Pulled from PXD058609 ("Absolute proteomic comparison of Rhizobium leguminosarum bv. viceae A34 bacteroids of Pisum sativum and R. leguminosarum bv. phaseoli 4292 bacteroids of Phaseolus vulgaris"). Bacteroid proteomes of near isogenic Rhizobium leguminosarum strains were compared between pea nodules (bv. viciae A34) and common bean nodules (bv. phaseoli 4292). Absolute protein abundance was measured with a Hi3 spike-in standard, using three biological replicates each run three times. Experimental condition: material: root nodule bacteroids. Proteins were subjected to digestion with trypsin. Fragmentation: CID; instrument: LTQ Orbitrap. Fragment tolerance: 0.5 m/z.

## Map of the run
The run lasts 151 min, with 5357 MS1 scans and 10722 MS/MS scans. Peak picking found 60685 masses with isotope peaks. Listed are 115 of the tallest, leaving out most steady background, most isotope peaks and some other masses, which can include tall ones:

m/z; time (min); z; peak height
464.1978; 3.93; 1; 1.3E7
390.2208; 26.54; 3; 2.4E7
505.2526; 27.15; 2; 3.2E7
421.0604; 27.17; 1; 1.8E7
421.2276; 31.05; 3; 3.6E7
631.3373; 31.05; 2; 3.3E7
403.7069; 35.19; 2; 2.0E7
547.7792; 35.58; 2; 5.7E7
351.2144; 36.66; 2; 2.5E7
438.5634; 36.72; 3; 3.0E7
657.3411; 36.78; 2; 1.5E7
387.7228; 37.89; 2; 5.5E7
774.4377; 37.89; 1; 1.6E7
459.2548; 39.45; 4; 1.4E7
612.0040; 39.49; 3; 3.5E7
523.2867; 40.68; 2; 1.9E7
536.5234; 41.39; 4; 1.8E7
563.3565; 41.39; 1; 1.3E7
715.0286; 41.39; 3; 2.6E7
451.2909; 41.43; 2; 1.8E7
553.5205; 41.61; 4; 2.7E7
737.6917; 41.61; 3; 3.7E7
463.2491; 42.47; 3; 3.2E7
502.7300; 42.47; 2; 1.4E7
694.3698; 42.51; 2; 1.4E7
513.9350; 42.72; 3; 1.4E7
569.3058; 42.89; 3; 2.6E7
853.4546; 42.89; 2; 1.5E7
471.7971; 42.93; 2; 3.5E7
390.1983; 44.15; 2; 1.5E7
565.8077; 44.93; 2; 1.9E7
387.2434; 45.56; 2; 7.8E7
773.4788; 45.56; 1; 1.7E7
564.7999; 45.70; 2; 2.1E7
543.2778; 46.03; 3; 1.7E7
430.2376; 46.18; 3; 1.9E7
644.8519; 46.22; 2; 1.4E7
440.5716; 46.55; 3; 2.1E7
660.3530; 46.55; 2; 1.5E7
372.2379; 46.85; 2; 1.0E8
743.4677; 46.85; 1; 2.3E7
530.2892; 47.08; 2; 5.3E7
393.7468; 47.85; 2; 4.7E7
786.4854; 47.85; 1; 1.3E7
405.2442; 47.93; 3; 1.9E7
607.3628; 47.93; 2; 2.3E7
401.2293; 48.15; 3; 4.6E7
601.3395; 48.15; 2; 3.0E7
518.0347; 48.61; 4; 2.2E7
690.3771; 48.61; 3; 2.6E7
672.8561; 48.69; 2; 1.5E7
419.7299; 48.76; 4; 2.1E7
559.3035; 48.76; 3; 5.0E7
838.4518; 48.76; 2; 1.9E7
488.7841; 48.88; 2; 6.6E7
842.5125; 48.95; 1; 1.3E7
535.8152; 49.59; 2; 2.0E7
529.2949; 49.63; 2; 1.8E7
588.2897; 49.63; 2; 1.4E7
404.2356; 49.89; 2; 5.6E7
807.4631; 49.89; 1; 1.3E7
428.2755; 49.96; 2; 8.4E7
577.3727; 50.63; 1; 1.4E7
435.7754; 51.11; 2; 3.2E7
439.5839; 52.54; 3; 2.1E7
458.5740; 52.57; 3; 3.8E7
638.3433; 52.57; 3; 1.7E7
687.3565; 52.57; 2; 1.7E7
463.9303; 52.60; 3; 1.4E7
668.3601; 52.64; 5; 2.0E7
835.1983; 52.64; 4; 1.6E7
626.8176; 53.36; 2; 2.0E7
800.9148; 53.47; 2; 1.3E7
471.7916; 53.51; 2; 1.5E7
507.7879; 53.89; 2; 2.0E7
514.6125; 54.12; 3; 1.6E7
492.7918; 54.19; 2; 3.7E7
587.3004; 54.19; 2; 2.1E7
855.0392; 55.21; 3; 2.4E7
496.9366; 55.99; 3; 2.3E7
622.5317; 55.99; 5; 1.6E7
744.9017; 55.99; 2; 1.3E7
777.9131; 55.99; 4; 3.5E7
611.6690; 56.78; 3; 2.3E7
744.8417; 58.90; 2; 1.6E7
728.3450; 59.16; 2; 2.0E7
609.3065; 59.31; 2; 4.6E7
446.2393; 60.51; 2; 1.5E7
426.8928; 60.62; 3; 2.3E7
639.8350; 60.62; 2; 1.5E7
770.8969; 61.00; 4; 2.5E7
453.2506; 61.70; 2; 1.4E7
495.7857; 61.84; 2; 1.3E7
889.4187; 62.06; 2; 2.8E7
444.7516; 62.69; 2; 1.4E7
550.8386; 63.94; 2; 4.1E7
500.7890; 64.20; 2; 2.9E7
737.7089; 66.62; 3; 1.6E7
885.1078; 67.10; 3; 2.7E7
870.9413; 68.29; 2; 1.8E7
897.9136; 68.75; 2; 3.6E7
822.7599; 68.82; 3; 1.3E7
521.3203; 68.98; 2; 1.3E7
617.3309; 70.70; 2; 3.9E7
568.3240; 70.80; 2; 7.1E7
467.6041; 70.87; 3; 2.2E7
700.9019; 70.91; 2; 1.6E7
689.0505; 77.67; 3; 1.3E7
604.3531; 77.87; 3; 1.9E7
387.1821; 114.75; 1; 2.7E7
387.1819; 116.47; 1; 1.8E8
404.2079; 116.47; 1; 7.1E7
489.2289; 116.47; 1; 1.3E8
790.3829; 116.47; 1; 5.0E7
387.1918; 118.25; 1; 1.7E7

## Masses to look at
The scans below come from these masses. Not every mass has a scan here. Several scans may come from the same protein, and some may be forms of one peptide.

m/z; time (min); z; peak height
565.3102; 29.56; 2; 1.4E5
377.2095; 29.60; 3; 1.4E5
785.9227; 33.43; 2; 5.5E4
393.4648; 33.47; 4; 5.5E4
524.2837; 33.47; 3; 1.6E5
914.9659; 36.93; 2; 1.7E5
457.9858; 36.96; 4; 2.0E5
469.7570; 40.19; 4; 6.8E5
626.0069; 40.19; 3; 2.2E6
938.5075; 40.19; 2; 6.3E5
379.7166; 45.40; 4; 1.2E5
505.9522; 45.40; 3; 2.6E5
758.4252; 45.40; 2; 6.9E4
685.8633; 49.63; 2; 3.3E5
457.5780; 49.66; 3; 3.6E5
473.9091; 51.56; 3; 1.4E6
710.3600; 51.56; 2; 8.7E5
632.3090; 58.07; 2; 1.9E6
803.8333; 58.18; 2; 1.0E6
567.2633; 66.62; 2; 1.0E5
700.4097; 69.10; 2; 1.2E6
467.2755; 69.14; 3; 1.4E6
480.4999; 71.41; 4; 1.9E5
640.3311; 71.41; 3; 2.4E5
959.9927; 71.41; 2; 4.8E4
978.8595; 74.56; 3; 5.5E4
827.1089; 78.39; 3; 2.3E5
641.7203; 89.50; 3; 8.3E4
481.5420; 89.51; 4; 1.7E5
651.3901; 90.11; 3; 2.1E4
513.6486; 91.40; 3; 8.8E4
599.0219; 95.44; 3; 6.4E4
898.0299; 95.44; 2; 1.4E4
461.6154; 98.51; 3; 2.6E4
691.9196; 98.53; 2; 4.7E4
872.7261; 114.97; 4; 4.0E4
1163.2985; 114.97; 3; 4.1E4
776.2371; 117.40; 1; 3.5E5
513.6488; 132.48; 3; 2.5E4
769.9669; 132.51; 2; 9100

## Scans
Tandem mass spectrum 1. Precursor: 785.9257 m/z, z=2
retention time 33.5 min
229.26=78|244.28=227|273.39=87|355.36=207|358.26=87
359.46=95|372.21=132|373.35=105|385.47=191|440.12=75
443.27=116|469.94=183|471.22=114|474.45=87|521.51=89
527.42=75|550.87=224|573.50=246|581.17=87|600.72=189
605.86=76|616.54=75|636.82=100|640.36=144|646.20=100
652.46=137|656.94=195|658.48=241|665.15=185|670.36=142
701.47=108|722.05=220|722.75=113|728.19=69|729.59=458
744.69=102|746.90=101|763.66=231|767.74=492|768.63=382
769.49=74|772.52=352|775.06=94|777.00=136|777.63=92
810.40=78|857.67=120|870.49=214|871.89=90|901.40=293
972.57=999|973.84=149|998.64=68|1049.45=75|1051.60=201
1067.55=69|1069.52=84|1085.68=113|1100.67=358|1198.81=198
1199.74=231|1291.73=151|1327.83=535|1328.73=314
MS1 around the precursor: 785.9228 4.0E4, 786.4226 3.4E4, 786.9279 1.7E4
Marked peaks:
* 244.28 = y2 +PK
* 573.50 = y5 +AEE
* 701.47 = y6 +K
* 772.52 = y7 +A
* 901.40 = y8 +E
* 972.57 = y9 +A
* 1100.67 = y10 +K
* 550.87 = y10^2
* 1199.74 = y11 +V
* 665.15 = y12^2 +E
* 729.59 = y13^2 +E
* 372.21 = b3 +IEE
* 471.22 = b4 +V
* 670.36 = b6 +KA
* 870.49 = b8 +EA
* 998.64 = b9 +K
* 1069.52 = b10 +A
* 1198.81 = b11 +E
* 1327.83 = b12 +E
* 652.46 = b6-H2O
* 1051.60 = b10-H2O
* 443.27 = a4
* 777.00 = precursor-H2O^2
Best hit: IEEVKAEAKAEEPK
Confidence in the match: 0.99
Protein: EKN (PHAVU_002G204800g, V7CLG1, Phaseolus vulgaris)

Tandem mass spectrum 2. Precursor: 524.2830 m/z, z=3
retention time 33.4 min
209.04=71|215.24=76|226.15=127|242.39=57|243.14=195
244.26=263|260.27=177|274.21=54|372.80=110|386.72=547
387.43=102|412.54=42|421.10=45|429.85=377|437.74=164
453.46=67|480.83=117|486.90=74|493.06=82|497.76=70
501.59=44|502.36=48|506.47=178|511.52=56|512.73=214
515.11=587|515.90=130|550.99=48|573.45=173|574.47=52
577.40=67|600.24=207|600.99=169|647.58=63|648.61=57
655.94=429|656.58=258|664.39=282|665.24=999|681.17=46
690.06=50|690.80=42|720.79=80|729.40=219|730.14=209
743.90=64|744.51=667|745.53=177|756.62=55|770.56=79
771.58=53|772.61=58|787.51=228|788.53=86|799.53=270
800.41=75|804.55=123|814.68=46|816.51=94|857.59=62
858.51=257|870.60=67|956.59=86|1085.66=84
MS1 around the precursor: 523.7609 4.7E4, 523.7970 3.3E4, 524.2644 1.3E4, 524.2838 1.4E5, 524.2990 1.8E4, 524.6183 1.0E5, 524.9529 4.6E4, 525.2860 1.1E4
Same neutral mass as scan 1, at another charge and at about the same time. Shared peaks include that scan's b8, y2, y5, y7, y10^2, y12^2 and y13^2.
Marked peaks:
* 244.26 = y2 +PK
* 502.36 = y4 +EE
* 573.45 = y5 +A
* 772.61 = y7 +AK
* 386.72 = y7^2
* 550.99 = y10^2 +KAE
* 665.24 = y12^2 +EV
* 729.40 = y13^2 +E
* 243.14 = b2 +IE
* 799.53 = b7
* 870.60 = b8 +A
* 664.39 = b12^2
* 453.46 = b4-H2O
* 215.24 = a2
* 226.15 = y2-H2O or b2-NH3
* 600.24 = b11^2 or y11^2
* 574.47 = y5 iso1
* 800.41 = b7 iso1
Best hit: IEEVKAEAKAEEPK
Confidence in the match: 0.99
Protein: EKN (PHAVU_002G204800g, V7CLG1, Phaseolus vulgaris)

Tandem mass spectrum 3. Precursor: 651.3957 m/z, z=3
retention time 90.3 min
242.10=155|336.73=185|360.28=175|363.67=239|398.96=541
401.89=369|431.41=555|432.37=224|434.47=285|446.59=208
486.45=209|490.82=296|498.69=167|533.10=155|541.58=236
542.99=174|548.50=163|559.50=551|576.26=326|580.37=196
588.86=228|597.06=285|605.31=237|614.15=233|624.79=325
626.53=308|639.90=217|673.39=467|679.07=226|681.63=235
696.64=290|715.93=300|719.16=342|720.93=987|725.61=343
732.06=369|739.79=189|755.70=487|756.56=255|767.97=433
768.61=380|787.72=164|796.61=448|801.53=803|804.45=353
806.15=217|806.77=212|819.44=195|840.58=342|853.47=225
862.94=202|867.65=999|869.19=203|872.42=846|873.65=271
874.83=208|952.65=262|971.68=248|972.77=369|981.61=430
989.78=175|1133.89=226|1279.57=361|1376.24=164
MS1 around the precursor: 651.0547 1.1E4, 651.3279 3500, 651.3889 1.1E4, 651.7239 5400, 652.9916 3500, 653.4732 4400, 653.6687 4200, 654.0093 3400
Marked peaks:
* 360.28 = y3 +NAR
* 431.41 = y4 +A
* 559.50 = y5 +K
* 801.53 = y7 +EL
* 971.68 = y9 +VA
* 486.45 = y9^2
* 542.99 = y10^2 +I
* 614.15 = y12^2 +AA
* 755.70 = y15^2 +LAV
* 580.37 = y17^3 +ID
* 626.53 = b6
* 725.61 = b7 +V
* 363.67 = b7^2
* 398.96 = b8^2 +A
* 867.65 = b9 +A
* 434.47 = b9^2
* 490.82 = b10^2 +I
* 576.26 = b12^2 +VA
* 787.72 = b16-H2O^2
* 796.61 = b8 or b16^2
* 432.37 = y4 iso1
Best hit: RGIDLAVAAIVAELKANAR selected as M+1
Confidence in the match: 0.90
Protein: Chaperonin GroEL 2 (groEL2, Q9L691)

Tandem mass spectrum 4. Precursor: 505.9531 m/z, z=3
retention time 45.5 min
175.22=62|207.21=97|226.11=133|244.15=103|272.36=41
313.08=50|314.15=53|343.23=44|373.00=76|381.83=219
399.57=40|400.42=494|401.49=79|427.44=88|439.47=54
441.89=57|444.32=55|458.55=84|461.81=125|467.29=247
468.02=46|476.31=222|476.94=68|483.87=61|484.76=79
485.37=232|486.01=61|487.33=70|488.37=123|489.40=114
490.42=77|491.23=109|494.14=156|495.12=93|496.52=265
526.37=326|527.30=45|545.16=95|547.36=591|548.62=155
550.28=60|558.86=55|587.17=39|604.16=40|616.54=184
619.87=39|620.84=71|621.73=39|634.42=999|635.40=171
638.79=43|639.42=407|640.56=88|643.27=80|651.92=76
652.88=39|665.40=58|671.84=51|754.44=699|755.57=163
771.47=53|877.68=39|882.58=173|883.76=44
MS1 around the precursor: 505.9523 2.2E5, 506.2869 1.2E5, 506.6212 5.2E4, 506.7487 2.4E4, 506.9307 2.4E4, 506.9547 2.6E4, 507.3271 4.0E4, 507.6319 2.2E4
Marked peaks:
* 175.22 = y1 +R
* 272.36 = y2 +P
* 343.23 = y3 +A
* 400.42 = y4 +G
* 547.36 = y5 +F
* 634.42 = y6 +S
* 381.83 = y7^2 +K
* 439.47 = y8^2 +D
* 545.16 = y10^2 +VI
* 651.92 = y12^2 +NV
* 427.44 = b4
* 526.37 = b5 +V
* 639.42 = b6 +I
* 754.44 = b7 +D
* 882.58 = b8 +K
* 441.89 = b8^2
* 485.37 = b9^2 +S
* 558.86 = b10^2 +F
* 476.31 = b9-H2O^2
* 401.49 = y4 iso1
* 527.30 = b5 iso1
* 635.40 = y6 iso1
* 640.56 = b6 iso1
* 755.57 = b7 iso1
* 883.76 = b8 iso1
Best hit: GRNVVIDKSFGAPR
Confidence in the match: 0.98
Protein: Chaperonin GroEL 2 (groEL2, Q9L691)

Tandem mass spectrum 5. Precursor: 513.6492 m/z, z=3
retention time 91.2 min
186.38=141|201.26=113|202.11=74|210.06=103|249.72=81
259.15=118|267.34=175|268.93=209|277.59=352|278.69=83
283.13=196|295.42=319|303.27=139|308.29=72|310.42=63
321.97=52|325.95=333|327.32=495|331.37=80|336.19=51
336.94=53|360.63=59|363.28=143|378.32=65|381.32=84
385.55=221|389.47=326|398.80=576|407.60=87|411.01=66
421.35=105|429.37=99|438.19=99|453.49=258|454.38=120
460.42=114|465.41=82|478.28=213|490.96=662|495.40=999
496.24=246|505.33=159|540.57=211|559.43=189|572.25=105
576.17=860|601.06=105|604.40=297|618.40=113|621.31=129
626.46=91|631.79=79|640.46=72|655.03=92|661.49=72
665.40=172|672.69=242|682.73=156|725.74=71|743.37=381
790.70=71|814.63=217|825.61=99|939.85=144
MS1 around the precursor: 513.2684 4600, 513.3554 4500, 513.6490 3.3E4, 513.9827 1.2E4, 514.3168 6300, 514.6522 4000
Marked peaks:
* 389.47 = y3 +ELK
* 460.42 = y4 +A
* 559.43 = y5 +V
* 672.69 = y6 +I
* 336.94 = y6^2
* 743.37 = y7 +A
* 814.63 = y8 +A
* 327.32 = b3 +RGI
* 626.46 = b6 +DLA
* 398.80 = b8^2 +VA
* 490.96 = b10^2 +AI
* 576.17 = b12^2 +VA
* 640.46 = b13^2 +E
* 310.42 = b3-NH3
* 540.57 = b11^2 or y11-H2O^2
Best hit: RGIDLAVAAIVAELK
Confidence in the match: 0.99
Protein: Chaperonin GroEL 2 (groEL2, Q9L691)

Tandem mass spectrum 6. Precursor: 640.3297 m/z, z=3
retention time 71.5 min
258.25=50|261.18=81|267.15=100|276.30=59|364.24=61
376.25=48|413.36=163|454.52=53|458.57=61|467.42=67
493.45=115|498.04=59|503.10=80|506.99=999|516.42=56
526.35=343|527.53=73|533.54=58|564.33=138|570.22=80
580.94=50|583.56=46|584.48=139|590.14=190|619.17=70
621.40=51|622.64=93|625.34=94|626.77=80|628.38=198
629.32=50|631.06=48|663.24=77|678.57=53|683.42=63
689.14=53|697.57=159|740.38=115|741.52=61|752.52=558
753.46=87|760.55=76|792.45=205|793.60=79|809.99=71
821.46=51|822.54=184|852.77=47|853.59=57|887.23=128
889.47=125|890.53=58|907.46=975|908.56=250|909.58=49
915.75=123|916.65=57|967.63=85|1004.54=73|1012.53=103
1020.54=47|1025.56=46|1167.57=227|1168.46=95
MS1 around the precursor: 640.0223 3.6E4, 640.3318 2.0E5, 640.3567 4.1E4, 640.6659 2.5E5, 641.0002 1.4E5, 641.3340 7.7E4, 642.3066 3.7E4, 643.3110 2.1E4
Marked peaks:
* 276.30 = y2 +EK
* 413.36 = y3 +H
* 526.35 = y4 +I
* 752.52 = y6 +IL
* 1012.53 = y8 +PY
* 506.99 = y8^2
* 564.33 = y9^2 +D
* 516.42 = b4
* 663.24 = b5 +F
* 792.45 = b6 +E
* 907.46 = b7 +D
* 1004.54 = b8 +P
* 503.10 = b8^2
* 1167.57 = b9 +Y
* 584.48 = b9^2
* 697.57 = b11^2 +IL
* 822.54 = b13^2 +IH
* 887.23 = b14^2 +E
* 258.25 = y2-H2O
* 621.40 = y5-H2O
* 889.47 = b7-H2O
* 527.53 = y4 iso1
* 753.46 = y6 iso1
* 793.60 = b6 iso1
* 890.53 = b7-H2O iso1
* 908.56 = b7 iso1
* 1168.46 = b9 iso1
Best hit: MRVEFEDPYILIHEK
Confidence in the match: 0.99
Protein: Chaperonin GroEL 2 (groEL2, Q9L691)

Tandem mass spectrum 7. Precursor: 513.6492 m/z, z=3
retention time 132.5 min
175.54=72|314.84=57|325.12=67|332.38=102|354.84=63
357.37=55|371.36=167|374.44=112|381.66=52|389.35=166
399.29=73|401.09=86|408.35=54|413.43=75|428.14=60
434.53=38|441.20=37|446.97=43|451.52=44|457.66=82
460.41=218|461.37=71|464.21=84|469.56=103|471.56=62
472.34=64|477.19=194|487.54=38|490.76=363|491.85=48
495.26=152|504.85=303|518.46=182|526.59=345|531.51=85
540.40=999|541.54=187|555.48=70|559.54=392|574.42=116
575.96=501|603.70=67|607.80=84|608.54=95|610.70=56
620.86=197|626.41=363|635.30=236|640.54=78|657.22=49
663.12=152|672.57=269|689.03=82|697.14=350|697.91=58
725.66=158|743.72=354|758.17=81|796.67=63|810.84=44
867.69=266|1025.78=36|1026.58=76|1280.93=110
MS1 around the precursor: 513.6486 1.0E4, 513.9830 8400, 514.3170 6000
The same precursor as scan 5, but 41 min later. Recurring here: scan 5's b10^2, b12^2, b13^2, y3, y4, y5, y6 and y7.
Marked peaks:
* 389.35 = y3 +ELK
* 460.41 = y4 +A
* 559.54 = y5 +V
* 672.57 = y6 +I
* 743.72 = y7 +A
* 457.66 = y9^2 +VA
* 555.48 = b5
* 626.41 = b6 +A
* 725.66 = b7 +V
* 867.69 = b9 +AA
* 434.53 = b9^2
* 490.76 = b10^2 +I
* 540.40 = b11^2 +V
* 575.96 = b12^2 +A
* 640.54 = b13^2 +E
* 697.14 = b14^2 +L
* 371.36 = y3-H2O
* 608.54 = b6-H2O
* 531.51 = b11-H2O^2
* 461.37 = y4 iso1
Best hit: RGIDLAVAAIVAELK
Confidence in the match: 0.99
Protein: Chaperonin GroEL 2 (groEL2, Q9L691)

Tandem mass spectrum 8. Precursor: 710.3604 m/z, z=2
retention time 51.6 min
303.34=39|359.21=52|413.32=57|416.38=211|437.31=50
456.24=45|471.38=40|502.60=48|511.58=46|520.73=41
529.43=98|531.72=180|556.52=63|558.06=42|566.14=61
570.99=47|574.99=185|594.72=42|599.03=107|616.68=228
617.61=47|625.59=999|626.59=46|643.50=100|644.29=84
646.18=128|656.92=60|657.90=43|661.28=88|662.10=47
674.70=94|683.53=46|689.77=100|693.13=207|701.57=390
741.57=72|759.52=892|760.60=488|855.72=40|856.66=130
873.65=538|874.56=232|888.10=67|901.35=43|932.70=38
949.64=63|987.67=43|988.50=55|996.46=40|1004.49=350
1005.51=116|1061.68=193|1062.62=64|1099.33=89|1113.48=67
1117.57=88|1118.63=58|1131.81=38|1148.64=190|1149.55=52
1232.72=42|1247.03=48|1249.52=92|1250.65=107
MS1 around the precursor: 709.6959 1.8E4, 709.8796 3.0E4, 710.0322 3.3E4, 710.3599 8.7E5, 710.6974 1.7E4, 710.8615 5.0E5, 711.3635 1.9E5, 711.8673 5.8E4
Marked peaks:
* 303.34 = y2 +KR
* 759.52 = y6
* 873.65 = y7 +N
* 437.31 = y7^2
* 1061.68 = y9 +GM
* 1148.64 = y10 +S
* 574.99 = y10^2
* 1249.52 = y11 +T
* 625.59 = y11^2
* 359.21 = b4
* 661.28 = b7 +GMN
* 1117.57 = b11
* 856.66 = y7-NH3
* 1232.72 = y11-NH3
* 529.43 = b6-H2O
* 643.50 = b7-H2O
* 416.38 = y3 or b5
* 531.72 = y9^2 or y4
* 1004.49 = y8 or b10
* 701.57 = precursor-H2O^2
* 662.10 = b7 iso1
* 760.60 = y6 iso1
* 874.56 = y7 iso1
* 1062.62 = y9 iso1
* 1118.63 = b11 iso1
* 1149.55 = y10 iso1
Best hit: AVTSGMNPMDLKR
Confidence in the match: 0.99
Protein: Chaperonin GroEL 2 (groEL2, Q9L691)

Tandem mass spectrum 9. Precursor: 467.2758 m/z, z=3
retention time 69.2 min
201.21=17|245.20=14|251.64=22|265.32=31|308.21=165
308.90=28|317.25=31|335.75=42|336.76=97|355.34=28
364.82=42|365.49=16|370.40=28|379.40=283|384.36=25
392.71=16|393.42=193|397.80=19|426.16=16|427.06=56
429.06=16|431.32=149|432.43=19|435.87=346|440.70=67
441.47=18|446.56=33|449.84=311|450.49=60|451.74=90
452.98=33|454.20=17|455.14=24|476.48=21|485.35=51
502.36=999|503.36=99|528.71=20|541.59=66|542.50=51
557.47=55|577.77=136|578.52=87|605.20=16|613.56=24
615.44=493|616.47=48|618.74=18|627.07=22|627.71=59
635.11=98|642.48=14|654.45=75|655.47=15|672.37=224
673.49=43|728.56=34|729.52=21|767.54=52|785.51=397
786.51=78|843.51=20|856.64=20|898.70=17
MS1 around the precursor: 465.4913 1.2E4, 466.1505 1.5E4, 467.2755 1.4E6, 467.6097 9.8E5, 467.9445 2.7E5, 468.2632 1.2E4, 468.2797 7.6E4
Marked peaks:
* 317.25 = y3 +AVK
* 431.32 = y4 +N
* 502.36 = y5 +A
* 615.44 = y6 +L
* 308.21 = y6^2
* 728.56 = y7 +I
* 364.82 = y7^2
* 843.51 = y8 +D
* 578.52 = y11^2 +RGV
* 635.11 = y12^2 +L
* 245.20 = b2 +ML
* 557.47 = b5 +RGV
* 672.37 = b6 +D
* 336.76 = b6^2
* 785.51 = b7 +I
* 393.42 = b7^2
* 449.84 = b8^2 +L
* 577.77 = b11^2 +ANA
* 432.43 = y4 iso1
* 503.36 = y5 iso1
* 616.47 = y6 iso1
* 673.49 = b6 iso1
* 786.51 = b7 iso1
Best hit: MLRGVDILANAVK
Confidence in the match: 0.99
Protein: Chaperonin GroEL 2 (groEL2, Q9L691)

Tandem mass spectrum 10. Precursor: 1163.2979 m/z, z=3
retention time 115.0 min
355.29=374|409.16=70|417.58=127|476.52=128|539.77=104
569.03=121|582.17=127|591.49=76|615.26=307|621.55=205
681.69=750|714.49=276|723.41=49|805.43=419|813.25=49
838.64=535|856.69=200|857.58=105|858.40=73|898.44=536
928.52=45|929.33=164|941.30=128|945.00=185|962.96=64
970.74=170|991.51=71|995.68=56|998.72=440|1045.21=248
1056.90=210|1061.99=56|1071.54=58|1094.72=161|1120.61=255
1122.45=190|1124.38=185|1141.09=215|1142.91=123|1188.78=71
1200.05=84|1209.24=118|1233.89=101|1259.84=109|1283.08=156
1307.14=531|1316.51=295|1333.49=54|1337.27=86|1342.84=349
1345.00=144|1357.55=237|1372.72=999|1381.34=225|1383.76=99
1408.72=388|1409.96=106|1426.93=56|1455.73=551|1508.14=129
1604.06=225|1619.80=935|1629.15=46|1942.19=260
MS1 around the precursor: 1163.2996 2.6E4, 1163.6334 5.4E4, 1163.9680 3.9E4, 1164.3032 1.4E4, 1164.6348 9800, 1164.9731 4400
Marked peaks:
* 591.49 = y5
* 805.43 = y7 +TL
* 991.51 = y9 +SV
* 1120.61 = y10 +E
* 1233.89 = y11 +L
* 681.69 = y12^2 +K
* 945.00 = y17^2
* 1045.21 = y19^2 +IS
* 1094.72 = y20^2 +V
* 1209.24 = y23^2 +AGT
* 1259.84 = y24^2 +T
* 1316.51 = y25^2 +L
* 1372.72 = y26^2 +I
* 1408.72 = y27^2 +A
* 1071.54 = b10
* 1629.15 = b31^2
* 998.72 = b20-H2O^2
* 1333.49 = b26-H2O^2
* 1383.76 = b27-H2O^2
* 1619.80 = b31-H2O^2
Best hit: AMLEDIAILTAGTVISEDLGIKLESVTLDMLGR
Confidence in the match: 0.99
Protein: Chaperonin GroEL 2 (groEL2, Q9L691)

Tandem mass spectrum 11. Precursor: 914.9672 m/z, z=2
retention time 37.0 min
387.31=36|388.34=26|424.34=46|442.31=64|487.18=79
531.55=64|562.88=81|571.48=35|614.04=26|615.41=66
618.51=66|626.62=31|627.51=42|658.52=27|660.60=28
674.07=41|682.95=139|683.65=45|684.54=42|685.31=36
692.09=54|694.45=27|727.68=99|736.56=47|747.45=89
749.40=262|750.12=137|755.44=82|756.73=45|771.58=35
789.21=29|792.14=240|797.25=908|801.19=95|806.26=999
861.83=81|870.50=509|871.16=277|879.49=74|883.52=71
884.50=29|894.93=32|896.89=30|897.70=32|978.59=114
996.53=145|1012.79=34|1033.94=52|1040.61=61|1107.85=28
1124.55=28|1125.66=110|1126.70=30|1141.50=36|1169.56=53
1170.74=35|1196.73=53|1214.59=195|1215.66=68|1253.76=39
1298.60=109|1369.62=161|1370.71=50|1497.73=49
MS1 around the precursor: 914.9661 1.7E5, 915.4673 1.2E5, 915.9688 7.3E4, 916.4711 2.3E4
Marked peaks:
* 789.21 = y7
* 1214.59 = y11
* 736.56 = y13^2 +EK
* 801.19 = y14^2 +E
* 487.18 = b4
* 615.41 = b5 +K
* 1040.61 = b9
* 1169.56 = b10 +E
* 1298.60 = b11 +E
* 1369.62 = b12 +A
* 1497.73 = b13 +K
* 749.40 = b13^2
* 806.26 = b14^2 +I
* 870.50 = b15^2 +E
* 442.31 = y4-H2O
* 1196.73 = y11-H2O
* 792.14 = y14-H2O^2
* 694.45 = b6-H2O
* 883.52 = a8
* 1170.74 = b10 iso1
* 1215.66 = y11 iso1
* 1370.71 = b12 iso1
Best hit: VEEEKPKAEEEAKIEA
Confidence in the match: 0.99
Protein: EKN (PHAVU_002G204800g, V7CLG1, Phaseolus vulgaris)

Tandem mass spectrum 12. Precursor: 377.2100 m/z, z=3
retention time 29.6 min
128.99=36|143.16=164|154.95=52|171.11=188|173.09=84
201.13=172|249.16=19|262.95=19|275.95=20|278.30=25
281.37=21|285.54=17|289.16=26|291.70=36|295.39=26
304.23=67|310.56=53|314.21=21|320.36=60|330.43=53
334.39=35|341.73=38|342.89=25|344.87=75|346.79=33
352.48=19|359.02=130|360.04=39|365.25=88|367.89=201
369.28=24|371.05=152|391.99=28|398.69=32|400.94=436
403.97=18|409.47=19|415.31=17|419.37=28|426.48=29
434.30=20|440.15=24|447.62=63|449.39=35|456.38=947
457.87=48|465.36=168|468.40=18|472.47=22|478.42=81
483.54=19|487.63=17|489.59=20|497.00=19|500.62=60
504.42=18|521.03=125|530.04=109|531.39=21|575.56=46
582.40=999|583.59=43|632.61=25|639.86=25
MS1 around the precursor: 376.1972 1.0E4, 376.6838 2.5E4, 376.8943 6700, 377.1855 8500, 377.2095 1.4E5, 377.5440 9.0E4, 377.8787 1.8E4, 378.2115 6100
Marked peaks:
* 575.56 = y5
* 400.94 = y7^2 +PK
* 465.36 = y8^2 +E
* 530.04 = y9^2 +E
* 201.13 = b2 +AE
* 521.03 = y9-H2O^2
* 173.09 = a2 or y3^2
* 456.38 = y8-H2O^2 or y4-H2O
Best hit: AEEPKTEVVK
Confidence in the match: 0.95
Protein: EKN (PHAVU_002G204800g, V7CLG1, Phaseolus vulgaris)

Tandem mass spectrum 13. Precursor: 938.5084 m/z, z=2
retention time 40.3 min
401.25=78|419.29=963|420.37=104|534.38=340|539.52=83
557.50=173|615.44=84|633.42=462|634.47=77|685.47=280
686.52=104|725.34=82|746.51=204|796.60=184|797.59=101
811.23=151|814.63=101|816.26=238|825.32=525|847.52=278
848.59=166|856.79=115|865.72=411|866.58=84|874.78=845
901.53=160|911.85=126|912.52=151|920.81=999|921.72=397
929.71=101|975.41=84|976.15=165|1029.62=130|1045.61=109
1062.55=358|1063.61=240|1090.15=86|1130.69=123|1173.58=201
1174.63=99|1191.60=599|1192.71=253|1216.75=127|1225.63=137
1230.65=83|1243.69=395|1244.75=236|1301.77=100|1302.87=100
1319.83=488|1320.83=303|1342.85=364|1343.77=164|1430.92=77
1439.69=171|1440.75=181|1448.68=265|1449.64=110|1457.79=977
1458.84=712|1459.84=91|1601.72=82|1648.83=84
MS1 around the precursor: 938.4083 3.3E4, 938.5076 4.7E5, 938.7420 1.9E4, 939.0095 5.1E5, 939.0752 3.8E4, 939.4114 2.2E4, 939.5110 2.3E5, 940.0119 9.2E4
Marked peaks:
* 419.29 = y5
* 534.38 = y6 +D
* 633.42 = y7 +V
* 746.51 = y8 +I
* 847.52 = y9 +T
* 1062.55 = y11 +NT
* 1191.60 = y12 +E
* 1319.83 = y13 +K
* 1448.68 = y14 +E
* 1648.83 = y16 +SI
* 825.32 = y16^2
* 874.78 = y17^2 +V
* 557.50 = b5
* 685.47 = b6 +K
* 814.63 = b7 +E
* 1029.62 = b9 +NT
* 1130.69 = b10 +T
* 1243.69 = b11 +I
* 1342.85 = b12 +V
* 1457.79 = b13 +D
* 401.25 = y5-H2O
* 615.44 = y7-H2O
* 1045.61 = y11-NH3
* 1173.58 = y12-H2O
* 1301.77 = y13-H2O
* 1430.92 = y14-H2O
* 539.52 = b5-H2O
* 796.60 = b7-H2O
* 1440.75 = b13-NH3
* 865.72 = b17^2 or y17-H2O^2
* 929.71 = precursor-H2O^2
* 420.37 = y5 iso1
* 634.47 = y7 iso1
* 686.52 = b6 iso1
* 848.59 = y9 iso1
* 1063.61 = y11 iso1
* 1192.71 = y12 iso1
* 1244.75 = b11 iso1
* 1302.87 = y13-H2O iso1
* 1320.83 = y13 iso1
* 1343.77 = b12 iso1
* 1449.64 = y14 iso1
* 1458.84 = b13 iso1
Best hit: KVSIEKENTTIVDGSGAK
Confidence in the match: 0.99
Protein: Chaperonin GroEL 2 (groEL2, Q9L691)

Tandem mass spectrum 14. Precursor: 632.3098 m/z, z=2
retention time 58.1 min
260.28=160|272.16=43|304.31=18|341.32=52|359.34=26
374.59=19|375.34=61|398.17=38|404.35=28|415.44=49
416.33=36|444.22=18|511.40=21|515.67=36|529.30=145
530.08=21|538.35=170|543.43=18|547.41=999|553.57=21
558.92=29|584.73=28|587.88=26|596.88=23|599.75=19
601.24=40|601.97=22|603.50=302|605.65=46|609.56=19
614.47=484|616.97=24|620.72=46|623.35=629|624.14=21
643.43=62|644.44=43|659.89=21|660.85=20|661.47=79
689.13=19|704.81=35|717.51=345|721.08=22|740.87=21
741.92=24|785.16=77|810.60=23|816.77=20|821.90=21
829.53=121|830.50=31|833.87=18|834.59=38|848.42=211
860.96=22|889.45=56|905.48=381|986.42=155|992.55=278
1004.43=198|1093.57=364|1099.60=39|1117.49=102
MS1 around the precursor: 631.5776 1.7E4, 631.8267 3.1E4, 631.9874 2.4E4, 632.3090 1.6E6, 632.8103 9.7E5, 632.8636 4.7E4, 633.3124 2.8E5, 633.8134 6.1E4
Against scan 8, this peptide measures about 156.10 Da lighter. Shared peaks include scan 8's b7 and b11. Shifted by that mass: that scan's y6 to 603.50 (y5 here), y7 to 717.51 (y6 here), y9 to 905.48 (y8 here), y10 to 992.55 (y9 here), y11 to 1093.57 (y10 here).
Marked peaks:
* 260.28 = y2 +LK
* 375.34 = y3 +D
* 603.50 = y5 +PM
* 717.51 = y6 +N
* 848.42 = y7 +M
* 905.48 = y8 +G
* 992.55 = y9 +S
* 1093.57 = y10 +T
* 596.88 = y11^2 +V
* 272.16 = b3 +AVT
* 661.47 = b7
* 889.45 = b9 +PM
* 1004.43 = b10 +D
* 1117.49 = b11 +L
* 538.35 = y10-H2O^2
* 341.32 = b4-H2O
* 398.17 = b5-H2O
* 529.30 = b6-H2O
* 643.43 = b7-H2O
* 986.42 = b10-H2O
* 1099.60 = b11-H2O
* 547.41 = b6 or y10^2
* 623.35 = precursor-H2O^2
Best hit: AVTSGMNPMDLK
Confidence in the match: 0.99
Protein: Chaperonin GroEL 2 (groEL2, Q9L691)

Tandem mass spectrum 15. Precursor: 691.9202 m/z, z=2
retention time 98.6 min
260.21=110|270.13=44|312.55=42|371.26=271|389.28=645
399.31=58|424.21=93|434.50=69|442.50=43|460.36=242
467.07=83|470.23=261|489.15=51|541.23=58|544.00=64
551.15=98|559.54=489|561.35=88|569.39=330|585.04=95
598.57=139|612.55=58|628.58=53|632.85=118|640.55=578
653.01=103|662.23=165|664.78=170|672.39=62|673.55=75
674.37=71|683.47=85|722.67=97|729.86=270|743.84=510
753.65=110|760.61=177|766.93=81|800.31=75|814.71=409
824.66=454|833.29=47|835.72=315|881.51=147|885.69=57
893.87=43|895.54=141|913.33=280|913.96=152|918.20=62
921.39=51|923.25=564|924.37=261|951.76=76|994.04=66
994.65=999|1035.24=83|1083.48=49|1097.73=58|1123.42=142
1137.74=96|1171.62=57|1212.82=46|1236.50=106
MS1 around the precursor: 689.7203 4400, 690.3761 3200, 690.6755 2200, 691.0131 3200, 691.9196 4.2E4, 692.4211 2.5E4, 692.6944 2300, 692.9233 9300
Compared with scan 5, this peptide measures about 156.10 Da lighter. Shared peaks include that scan's y3, y4, y5, y6, y7 and y8. Moved by the same mass: scan 5's b6 to 470.23 (b5 here).
Marked peaks:
* 260.21 = y2 +LK
* 389.28 = y3 +E
* 460.36 = y4 +A
* 559.54 = y5 +V
* 672.39 = y6 +I
* 743.84 = y7 +A
* 814.71 = y8 +A
* 1097.73 = y11 +LAV
* 1212.82 = y12 +D
* 399.31 = b4
* 470.23 = b5 +A
* 569.39 = b6 +V
* 640.55 = b7 +A
* 824.66 = b9 +AI
* 994.65 = b11 +VA
* 612.55 = a7
* 371.26 = a4 or y3-H2O
* 895.54 = y9-H2O or a10
Best hit: GIDLAVAAIVAELK
Confidence in the match: 0.99
Protein: Chaperonin GroEL 2 (groEL2, Q9L691)

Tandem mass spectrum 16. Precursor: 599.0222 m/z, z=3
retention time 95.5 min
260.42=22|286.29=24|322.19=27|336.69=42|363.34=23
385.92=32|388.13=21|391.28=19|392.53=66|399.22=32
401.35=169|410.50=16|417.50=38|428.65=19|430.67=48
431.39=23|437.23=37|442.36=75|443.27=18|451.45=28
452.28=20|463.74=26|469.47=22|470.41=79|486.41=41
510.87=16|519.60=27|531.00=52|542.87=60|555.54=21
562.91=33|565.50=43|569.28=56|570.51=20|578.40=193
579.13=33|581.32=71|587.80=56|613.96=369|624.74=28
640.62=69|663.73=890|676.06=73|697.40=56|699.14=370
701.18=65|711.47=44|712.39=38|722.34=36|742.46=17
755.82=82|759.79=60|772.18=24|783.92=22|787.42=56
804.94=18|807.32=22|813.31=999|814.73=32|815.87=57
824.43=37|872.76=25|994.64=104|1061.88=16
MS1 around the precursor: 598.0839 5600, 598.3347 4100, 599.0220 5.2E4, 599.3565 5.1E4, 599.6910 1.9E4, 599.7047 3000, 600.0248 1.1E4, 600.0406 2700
Against scan 15, the neutral mass is about 412.22 Da heavier. The peaks in common include that scan's b4, b5, b9 and b11.
Marked peaks:
* 431.39 = y4
* 401.35 = y7^2 +ELK
* 486.41 = y9^2 +VA
* 578.40 = y11^2 +AI
* 613.96 = y12^2 +A
* 663.73 = y13^2 +V
* 699.14 = y14^2 +A
* 755.82 = y15^2 +L
* 813.31 = y16^2 +D
* 286.29 = b3 +GID
* 399.22 = b4 +L
* 470.41 = b5 +A
* 711.47 = b8 +VAA
* 824.43 = b9 +I
* 994.64 = b11 +VA
Best hit: GIDLAVAAIVAELKANAR
Confidence in the match: 0.99
Protein: Chaperonin GroEL 2 (groEL2, Q9L691)

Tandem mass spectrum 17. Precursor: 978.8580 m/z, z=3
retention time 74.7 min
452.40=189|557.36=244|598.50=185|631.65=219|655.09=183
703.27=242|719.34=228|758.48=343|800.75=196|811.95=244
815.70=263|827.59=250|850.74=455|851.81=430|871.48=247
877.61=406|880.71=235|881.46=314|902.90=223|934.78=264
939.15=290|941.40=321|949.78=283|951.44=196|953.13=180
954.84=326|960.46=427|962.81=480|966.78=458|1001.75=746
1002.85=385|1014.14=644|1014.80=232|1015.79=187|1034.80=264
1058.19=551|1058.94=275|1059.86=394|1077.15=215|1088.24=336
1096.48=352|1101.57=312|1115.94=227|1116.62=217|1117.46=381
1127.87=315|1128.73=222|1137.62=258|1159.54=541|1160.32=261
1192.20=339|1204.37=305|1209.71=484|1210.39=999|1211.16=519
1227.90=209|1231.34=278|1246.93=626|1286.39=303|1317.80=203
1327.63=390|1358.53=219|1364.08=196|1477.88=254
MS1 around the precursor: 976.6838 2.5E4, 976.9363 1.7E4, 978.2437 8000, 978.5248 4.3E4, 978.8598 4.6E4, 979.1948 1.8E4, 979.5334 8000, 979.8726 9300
Marked peaks:
* 631.65 = y6
* 815.70 = y8 +AI
* 1014.80 = y10 +AQ
* 1127.87 = y11 +L
* 1001.75 = y21^2
* 1058.19 = y22^2 +I
* 1115.94 = y23^2 +D
* 1159.54 = y24^2 +S
* 1209.71 = y25^2 +T
* 960.46 = b20^2
* 1358.53 = b28^2
* 598.50 = b6-H2O
* 1059.86 = b22^2 or b11
* 1015.79 = y10 iso1
* 1128.73 = y11 iso1
Best hit: EVASKTSDIAGDGTTTATVLAQAIVKEGAK selected as M+2
Confidence in the match: 0.50
Other possibilities: EVASKTSDIAGDGTTTATVLAQ[Deamidated]AIVKEGAK selected as M+1 (prob. 0.50)
Protein: Chaperonin GroEL 2 (groEL2, Q9L691)

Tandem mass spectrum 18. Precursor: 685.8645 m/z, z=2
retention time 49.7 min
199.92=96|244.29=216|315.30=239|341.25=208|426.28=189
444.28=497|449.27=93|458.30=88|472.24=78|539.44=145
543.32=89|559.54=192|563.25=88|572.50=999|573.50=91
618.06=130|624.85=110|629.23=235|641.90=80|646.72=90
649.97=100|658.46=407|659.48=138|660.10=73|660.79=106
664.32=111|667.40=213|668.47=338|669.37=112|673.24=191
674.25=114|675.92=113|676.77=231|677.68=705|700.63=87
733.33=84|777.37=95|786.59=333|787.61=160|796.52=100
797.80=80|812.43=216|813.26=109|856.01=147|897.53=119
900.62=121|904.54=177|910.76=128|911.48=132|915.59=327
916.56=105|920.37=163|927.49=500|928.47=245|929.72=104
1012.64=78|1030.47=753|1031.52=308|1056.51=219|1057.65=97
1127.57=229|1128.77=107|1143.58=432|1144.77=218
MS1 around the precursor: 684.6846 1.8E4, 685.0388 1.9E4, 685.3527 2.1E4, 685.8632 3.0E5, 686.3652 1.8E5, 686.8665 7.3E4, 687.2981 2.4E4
Marked peaks:
* 244.29 = y2 +PK
* 315.30 = y3 +A
* 444.28 = y4 +E
* 559.54 = y5 +D
* 658.46 = y6 +V
* 786.59 = y7 +K
* 915.59 = y8 +E
* 458.30 = y8^2
* 1030.47 = y9 +D
* 1143.58 = y10 +L
* 572.50 = y10^2
* 341.25 = b3 +NLL
* 812.43 = b7
* 927.49 = b8 +D
* 1056.51 = b9 +E
* 1127.57 = b10 +A
* 426.28 = y4-H2O
* 897.53 = y8-H2O
* 1012.64 = y9-H2O
* 676.77 = precursor-H2O^2
* 659.48 = y6 iso1
* 787.61 = y7 iso1
* 813.26 = b7 iso1
* 916.56 = y8 iso1
* 928.47 = b8 iso1
* 1031.52 = y9 iso1
* 1057.65 = b9 iso1
* 1128.77 = b10 iso1
* 1144.77 = y10 iso1
Best hit: NLLDEKVDEAPK
Confidence in the match: 0.99
Protein: EKN (PHAVU_002G204800g, V7CLG1, Phaseolus vulgaris)

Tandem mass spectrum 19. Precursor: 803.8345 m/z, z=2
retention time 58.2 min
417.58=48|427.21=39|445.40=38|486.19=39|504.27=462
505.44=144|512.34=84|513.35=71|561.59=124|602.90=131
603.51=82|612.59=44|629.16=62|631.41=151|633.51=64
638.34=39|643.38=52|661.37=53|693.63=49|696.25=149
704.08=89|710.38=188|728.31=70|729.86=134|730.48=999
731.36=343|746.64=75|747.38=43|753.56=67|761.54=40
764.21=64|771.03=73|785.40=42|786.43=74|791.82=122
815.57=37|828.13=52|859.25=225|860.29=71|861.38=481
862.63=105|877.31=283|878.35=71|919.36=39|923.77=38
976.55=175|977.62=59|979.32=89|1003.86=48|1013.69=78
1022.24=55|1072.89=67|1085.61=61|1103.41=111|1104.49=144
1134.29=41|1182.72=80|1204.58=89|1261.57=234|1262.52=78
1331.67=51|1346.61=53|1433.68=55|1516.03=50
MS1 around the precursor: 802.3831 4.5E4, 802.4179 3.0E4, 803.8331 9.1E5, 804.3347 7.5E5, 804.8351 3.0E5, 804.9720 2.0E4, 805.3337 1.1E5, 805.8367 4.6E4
Marked peaks:
* 504.27 = y4
* 730.48 = y6 +PE
* 861.38 = y7 +M
* 976.55 = y8 +D
* 1204.58 = y10 +PM
* 602.90 = y10^2
* 1261.57 = y11 +G
* 696.25 = y12^2 +E
* 877.31 = b8
* 1103.41 = b10 +PE
* 1331.67 = b12 +PM
* 486.19 = y4-H2O
* 728.31 = b7-H2O
* 859.25 = b8-H2O
* 631.41 = b6 or y11^2
* 505.44 = y4 iso1
* 731.36 = y6 iso1
* 860.29 = b8-H2O iso1
* 878.35 = b8 iso1
* 977.62 = y8 iso1
* 1262.52 = y11 iso1
Best hit: TDEGPMDMPEPMTR
Confidence in the match: 0.99
Protein: EKN (PHAVU_002G204800g, V7CLG1, Phaseolus vulgaris)

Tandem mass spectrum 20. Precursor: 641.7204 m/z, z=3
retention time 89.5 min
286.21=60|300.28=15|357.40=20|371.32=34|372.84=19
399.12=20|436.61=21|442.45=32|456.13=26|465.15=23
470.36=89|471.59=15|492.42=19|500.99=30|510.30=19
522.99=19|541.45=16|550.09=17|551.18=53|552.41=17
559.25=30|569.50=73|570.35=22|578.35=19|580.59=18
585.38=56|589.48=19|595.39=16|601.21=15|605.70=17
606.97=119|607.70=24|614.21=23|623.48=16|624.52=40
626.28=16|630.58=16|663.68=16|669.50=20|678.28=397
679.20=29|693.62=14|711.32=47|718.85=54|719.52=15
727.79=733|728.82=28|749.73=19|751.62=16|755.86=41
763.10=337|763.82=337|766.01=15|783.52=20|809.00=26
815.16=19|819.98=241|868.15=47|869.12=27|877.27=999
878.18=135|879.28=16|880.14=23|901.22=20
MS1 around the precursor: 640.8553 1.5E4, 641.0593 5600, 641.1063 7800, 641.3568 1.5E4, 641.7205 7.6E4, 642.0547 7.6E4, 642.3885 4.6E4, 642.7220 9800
Against scan 16, this peptide measures about 128.09 Da heavier. Shared peaks include scan 16's b5 and b8. Shifted by that mass, divided by the ion's charge: that scan's y4 to 559.25 (y5 here), y12^2 to 678.28 (y13^2 here), y13^2 to 727.79 (y14^2 here), y14^2 to 763.10 (y15^2 here), y15^2 to 819.98 (y16^2 here).
Marked peaks:
* 559.25 = y5
* 500.99 = y9^2
* 606.97 = y11^2 +IV
* 678.28 = y13^2 +AA
* 727.79 = y14^2 +V
* 763.10 = y15^2 +A
* 819.98 = y16^2 +L
* 877.27 = y17^2 +D
* 470.36 = b5
* 569.50 = b6 +V
* 711.32 = b8 +AA
* 570.35 = b6 iso1
Best hit: GIDLAVAAIVAELKANARK
Confidence in the match: 0.99
Protein: Chaperonin GroEL 2 (groEL2, Q9L691)

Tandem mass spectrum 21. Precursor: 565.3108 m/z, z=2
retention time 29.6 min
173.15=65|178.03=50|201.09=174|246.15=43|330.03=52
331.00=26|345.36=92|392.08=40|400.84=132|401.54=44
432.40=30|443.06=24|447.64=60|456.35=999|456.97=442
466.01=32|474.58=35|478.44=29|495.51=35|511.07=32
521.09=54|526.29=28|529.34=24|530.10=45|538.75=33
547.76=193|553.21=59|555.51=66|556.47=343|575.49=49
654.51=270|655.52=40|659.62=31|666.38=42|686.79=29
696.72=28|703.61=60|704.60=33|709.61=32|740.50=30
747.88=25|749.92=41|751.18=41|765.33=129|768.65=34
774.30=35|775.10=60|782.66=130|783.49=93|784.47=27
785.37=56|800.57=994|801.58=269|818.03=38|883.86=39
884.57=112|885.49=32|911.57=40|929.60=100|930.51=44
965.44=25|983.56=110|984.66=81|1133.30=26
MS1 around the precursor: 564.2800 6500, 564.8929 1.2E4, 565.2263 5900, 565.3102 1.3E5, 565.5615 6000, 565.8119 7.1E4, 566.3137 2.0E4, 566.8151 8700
The same neutral mass as scan 12, at another charge and at about the same time. The peaks in common include that scan's b2, y5 and y7^2.
Marked peaks:
* 246.15 = y2 +VK
* 345.36 = y3 +V
* 575.49 = y5 +TE
* 703.61 = y6 +K
* 800.57 = y7 +P
* 400.84 = y7^2
* 929.60 = y8 +E
* 201.09 = b2 +AE
* 555.51 = b5 +EPK
* 785.37 = b7 +TE
* 884.57 = b8 +V
* 983.56 = b9 +V
* 782.66 = y7-H2O
* 911.57 = y8-H2O
* 965.44 = b9-H2O
* 173.15 = a2
* 456.35 = y4-H2O or y8-H2O^2
* 556.47 = precursor-H2O^2
* 704.60 = y6 iso1
* 801.58 = y7 iso1
* 885.49 = b8 iso1
* 930.51 = y8 iso1
* 984.66 = b9 iso1
Best hit: AEEPKTEVVK
Confidence in the match: 0.99
Protein: EKN (PHAVU_002G204800g, V7CLG1, Phaseolus vulgaris)

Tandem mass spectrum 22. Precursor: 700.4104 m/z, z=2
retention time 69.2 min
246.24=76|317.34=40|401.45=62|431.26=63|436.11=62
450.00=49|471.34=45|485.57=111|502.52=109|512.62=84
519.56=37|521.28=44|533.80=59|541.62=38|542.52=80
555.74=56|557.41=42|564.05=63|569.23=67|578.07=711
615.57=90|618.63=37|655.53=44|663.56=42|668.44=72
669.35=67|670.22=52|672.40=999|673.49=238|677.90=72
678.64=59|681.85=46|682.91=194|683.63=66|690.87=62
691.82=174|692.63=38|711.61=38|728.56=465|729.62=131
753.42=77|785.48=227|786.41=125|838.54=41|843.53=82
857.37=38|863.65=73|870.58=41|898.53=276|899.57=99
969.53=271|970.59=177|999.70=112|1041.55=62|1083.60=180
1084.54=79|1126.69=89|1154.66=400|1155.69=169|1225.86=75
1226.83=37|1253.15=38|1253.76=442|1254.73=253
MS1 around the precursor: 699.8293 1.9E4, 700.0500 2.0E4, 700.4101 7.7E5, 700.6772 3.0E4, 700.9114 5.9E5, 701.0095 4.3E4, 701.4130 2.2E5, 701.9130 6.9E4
Same neutral mass as scan 9, in a different charge state and at about the same time. Recurring here: that scan's b7, b11^2, y3, y4, y5, y6, y7 and y8.
Marked peaks:
* 246.24 = y2 +VK
* 317.34 = y3 +A
* 431.26 = y4 +N
* 502.52 = y5 +A
* 615.57 = y6 +L
* 728.56 = y7 +I
* 843.53 = y8 +D
* 999.70 = y10 +GV
* 1155.69 = y11 +R
* 557.41 = b5
* 672.40 = b6 +D
* 785.48 = b7 +I
* 898.53 = b8 +L
* 969.53 = b9 +A
* 485.57 = b9^2
* 1083.60 = b10 +N
* 1154.66 = b11 +A
* 578.07 = b11^2
* 1253.76 = b12 +V
* 870.58 = a8
* 1126.69 = a11
* 673.49 = b6 iso1
* 729.62 = y7 iso1
* 786.41 = b7 iso1
* 899.57 = b8 iso1
* 970.59 = b9 iso1
* 1084.54 = b10 iso1
* 1254.73 = b12 iso1
Best hit: MLRGVDILANAVK
Confidence in the match: 0.99
Protein: Chaperonin GroEL 2 (groEL2, Q9L691)

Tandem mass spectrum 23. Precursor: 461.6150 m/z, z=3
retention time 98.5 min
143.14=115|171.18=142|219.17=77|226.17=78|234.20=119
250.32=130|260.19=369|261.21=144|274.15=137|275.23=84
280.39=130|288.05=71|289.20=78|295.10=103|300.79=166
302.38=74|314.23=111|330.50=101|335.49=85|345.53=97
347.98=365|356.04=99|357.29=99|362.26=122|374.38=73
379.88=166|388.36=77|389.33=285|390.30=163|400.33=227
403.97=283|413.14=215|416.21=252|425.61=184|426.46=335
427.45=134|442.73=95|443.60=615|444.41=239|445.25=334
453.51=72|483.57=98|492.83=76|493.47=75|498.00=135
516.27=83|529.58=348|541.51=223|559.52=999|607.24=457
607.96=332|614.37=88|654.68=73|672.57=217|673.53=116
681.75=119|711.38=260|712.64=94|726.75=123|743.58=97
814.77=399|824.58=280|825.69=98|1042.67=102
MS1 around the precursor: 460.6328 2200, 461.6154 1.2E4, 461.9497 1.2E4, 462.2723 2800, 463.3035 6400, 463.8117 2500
The same neutral mass as scan 15, in a different charge state and at about the same time. Recurring here: scan 15's b9, y2, y3, y5, y6, y7 and y8.
Marked peaks:
* 260.19 = y2 +LK
* 389.33 = y3 +E
* 559.52 = y5 +VA
* 280.39 = y5^2
* 672.57 = y6 +I
* 743.58 = y7 +A
* 814.77 = y8 +A
* 492.83 = y10^2 +AV
* 607.24 = y12^2 +DL
* 171.18 = b2 +GI
* 711.38 = b8
* 824.58 = b9 +I
* 413.14 = b9^2
* 498.00 = b11^2 +VA
* 403.97 = b9-H2O^2
* 453.51 = b10-H2O^2
* 143.14 = a2
* 673.53 = y6 iso1
* 825.69 = b9 iso1
Best hit: GIDLAVAAIVAELK
Confidence in the match: 0.99
Protein: Chaperonin GroEL 2 (groEL2, Q9L691)

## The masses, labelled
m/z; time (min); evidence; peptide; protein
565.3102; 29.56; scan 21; AEEPKTEVVK; EKN (V7CLG1)
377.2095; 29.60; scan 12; AEEPKTEVVK; EKN (V7CLG1)
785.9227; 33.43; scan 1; IEEVKAEAKAEEPK; EKN (V7CLG1)
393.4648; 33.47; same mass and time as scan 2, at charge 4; IEEVKAEAKAEEPK; EKN (V7CLG1)
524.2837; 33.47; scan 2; IEEVKAEAKAEEPK; EKN (V7CLG1)
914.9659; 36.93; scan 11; VEEEKPKAEEEAKIEA; EKN (V7CLG1)
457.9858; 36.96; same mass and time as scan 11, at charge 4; VEEEKPKAEEEAKIEA; EKN (V7CLG1)
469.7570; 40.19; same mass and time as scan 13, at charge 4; KVSIEKENTTIVDGSGAK; groEL2
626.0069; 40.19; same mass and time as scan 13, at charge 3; KVSIEKENTTIVDGSGAK; groEL2
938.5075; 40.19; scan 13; KVSIEKENTTIVDGSGAK; groEL2
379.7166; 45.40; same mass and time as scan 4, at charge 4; GRNVVIDKSFGAPR; groEL2
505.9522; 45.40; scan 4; GRNVVIDKSFGAPR; groEL2
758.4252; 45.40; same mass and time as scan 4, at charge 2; GRNVVIDKSFGAPR; groEL2
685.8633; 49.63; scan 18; NLLDEKVDEAPK; EKN (V7CLG1)
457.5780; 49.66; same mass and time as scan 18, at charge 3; NLLDEKVDEAPK; EKN (V7CLG1)
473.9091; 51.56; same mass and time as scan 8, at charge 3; AVTSGMNPMDLKR; groEL2
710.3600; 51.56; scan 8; AVTSGMNPMDLKR; groEL2
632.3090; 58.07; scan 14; AVTSGMNPMDLK; groEL2
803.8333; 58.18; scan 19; TDEGPMDMPEPMTR; EKN (V7CLG1)
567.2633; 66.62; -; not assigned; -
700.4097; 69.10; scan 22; MLRGVDILANAVK; groEL2
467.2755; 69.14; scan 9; MLRGVDILANAVK; groEL2
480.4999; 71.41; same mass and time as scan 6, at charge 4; MRVEFEDPYILIHEK; groEL2
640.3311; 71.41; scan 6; MRVEFEDPYILIHEK; groEL2
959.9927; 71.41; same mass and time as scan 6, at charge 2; MRVEFEDPYILIHEK; groEL2
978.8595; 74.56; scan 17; EVASKTSDIAGDGTTTATVLAQAIVKEGAK selected as M+2 (uncertain); groEL2
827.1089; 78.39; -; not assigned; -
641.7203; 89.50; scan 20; GIDLAVAAIVAELKANARK; groEL2
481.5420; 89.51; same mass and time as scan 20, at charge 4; GIDLAVAAIVAELKANARK; groEL2
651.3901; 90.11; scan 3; RGIDLAVAAIVAELKANAR selected as M+1; groEL2
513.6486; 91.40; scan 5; RGIDLAVAAIVAELK; groEL2
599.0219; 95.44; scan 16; GIDLAVAAIVAELKANAR; groEL2
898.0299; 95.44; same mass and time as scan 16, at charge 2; GIDLAVAAIVAELKANAR; groEL2
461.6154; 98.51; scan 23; GIDLAVAAIVAELK; groEL2
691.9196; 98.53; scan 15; GIDLAVAAIVAELK; groEL2
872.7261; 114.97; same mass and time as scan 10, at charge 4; AMLEDIAILTAGTVISEDLGIKLESVTLDMLGR; groEL2
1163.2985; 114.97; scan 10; AMLEDIAILTAGTVISEDLGIKLESVTLDMLGR; groEL2
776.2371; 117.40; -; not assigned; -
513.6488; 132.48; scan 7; RGIDLAVAAIVAELK; groEL2
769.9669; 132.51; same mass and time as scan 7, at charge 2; RGIDLAVAAIVAELK; groEL2

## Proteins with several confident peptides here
- Scans 1, 2, 11, 12, 18, 19 and 21: 5 peptides of EKN (PHAVU_002G204800g, V7CLG1, Phaseolus vulgaris). These scans cover residues 10-23 and 62-108 of its 108 residues.
- Scans 3, 4, 5, 6, 7, 8, 9, 10, 13, 14, 15, 16, 17, 20, 22 and 23: 13 peptides of Chaperonin GroEL 2 (groEL2, Q9L691). These scans cover residues 16-28, 35-48, 76-137, 211-225, 287-319 and 322-339 of its 542 residues.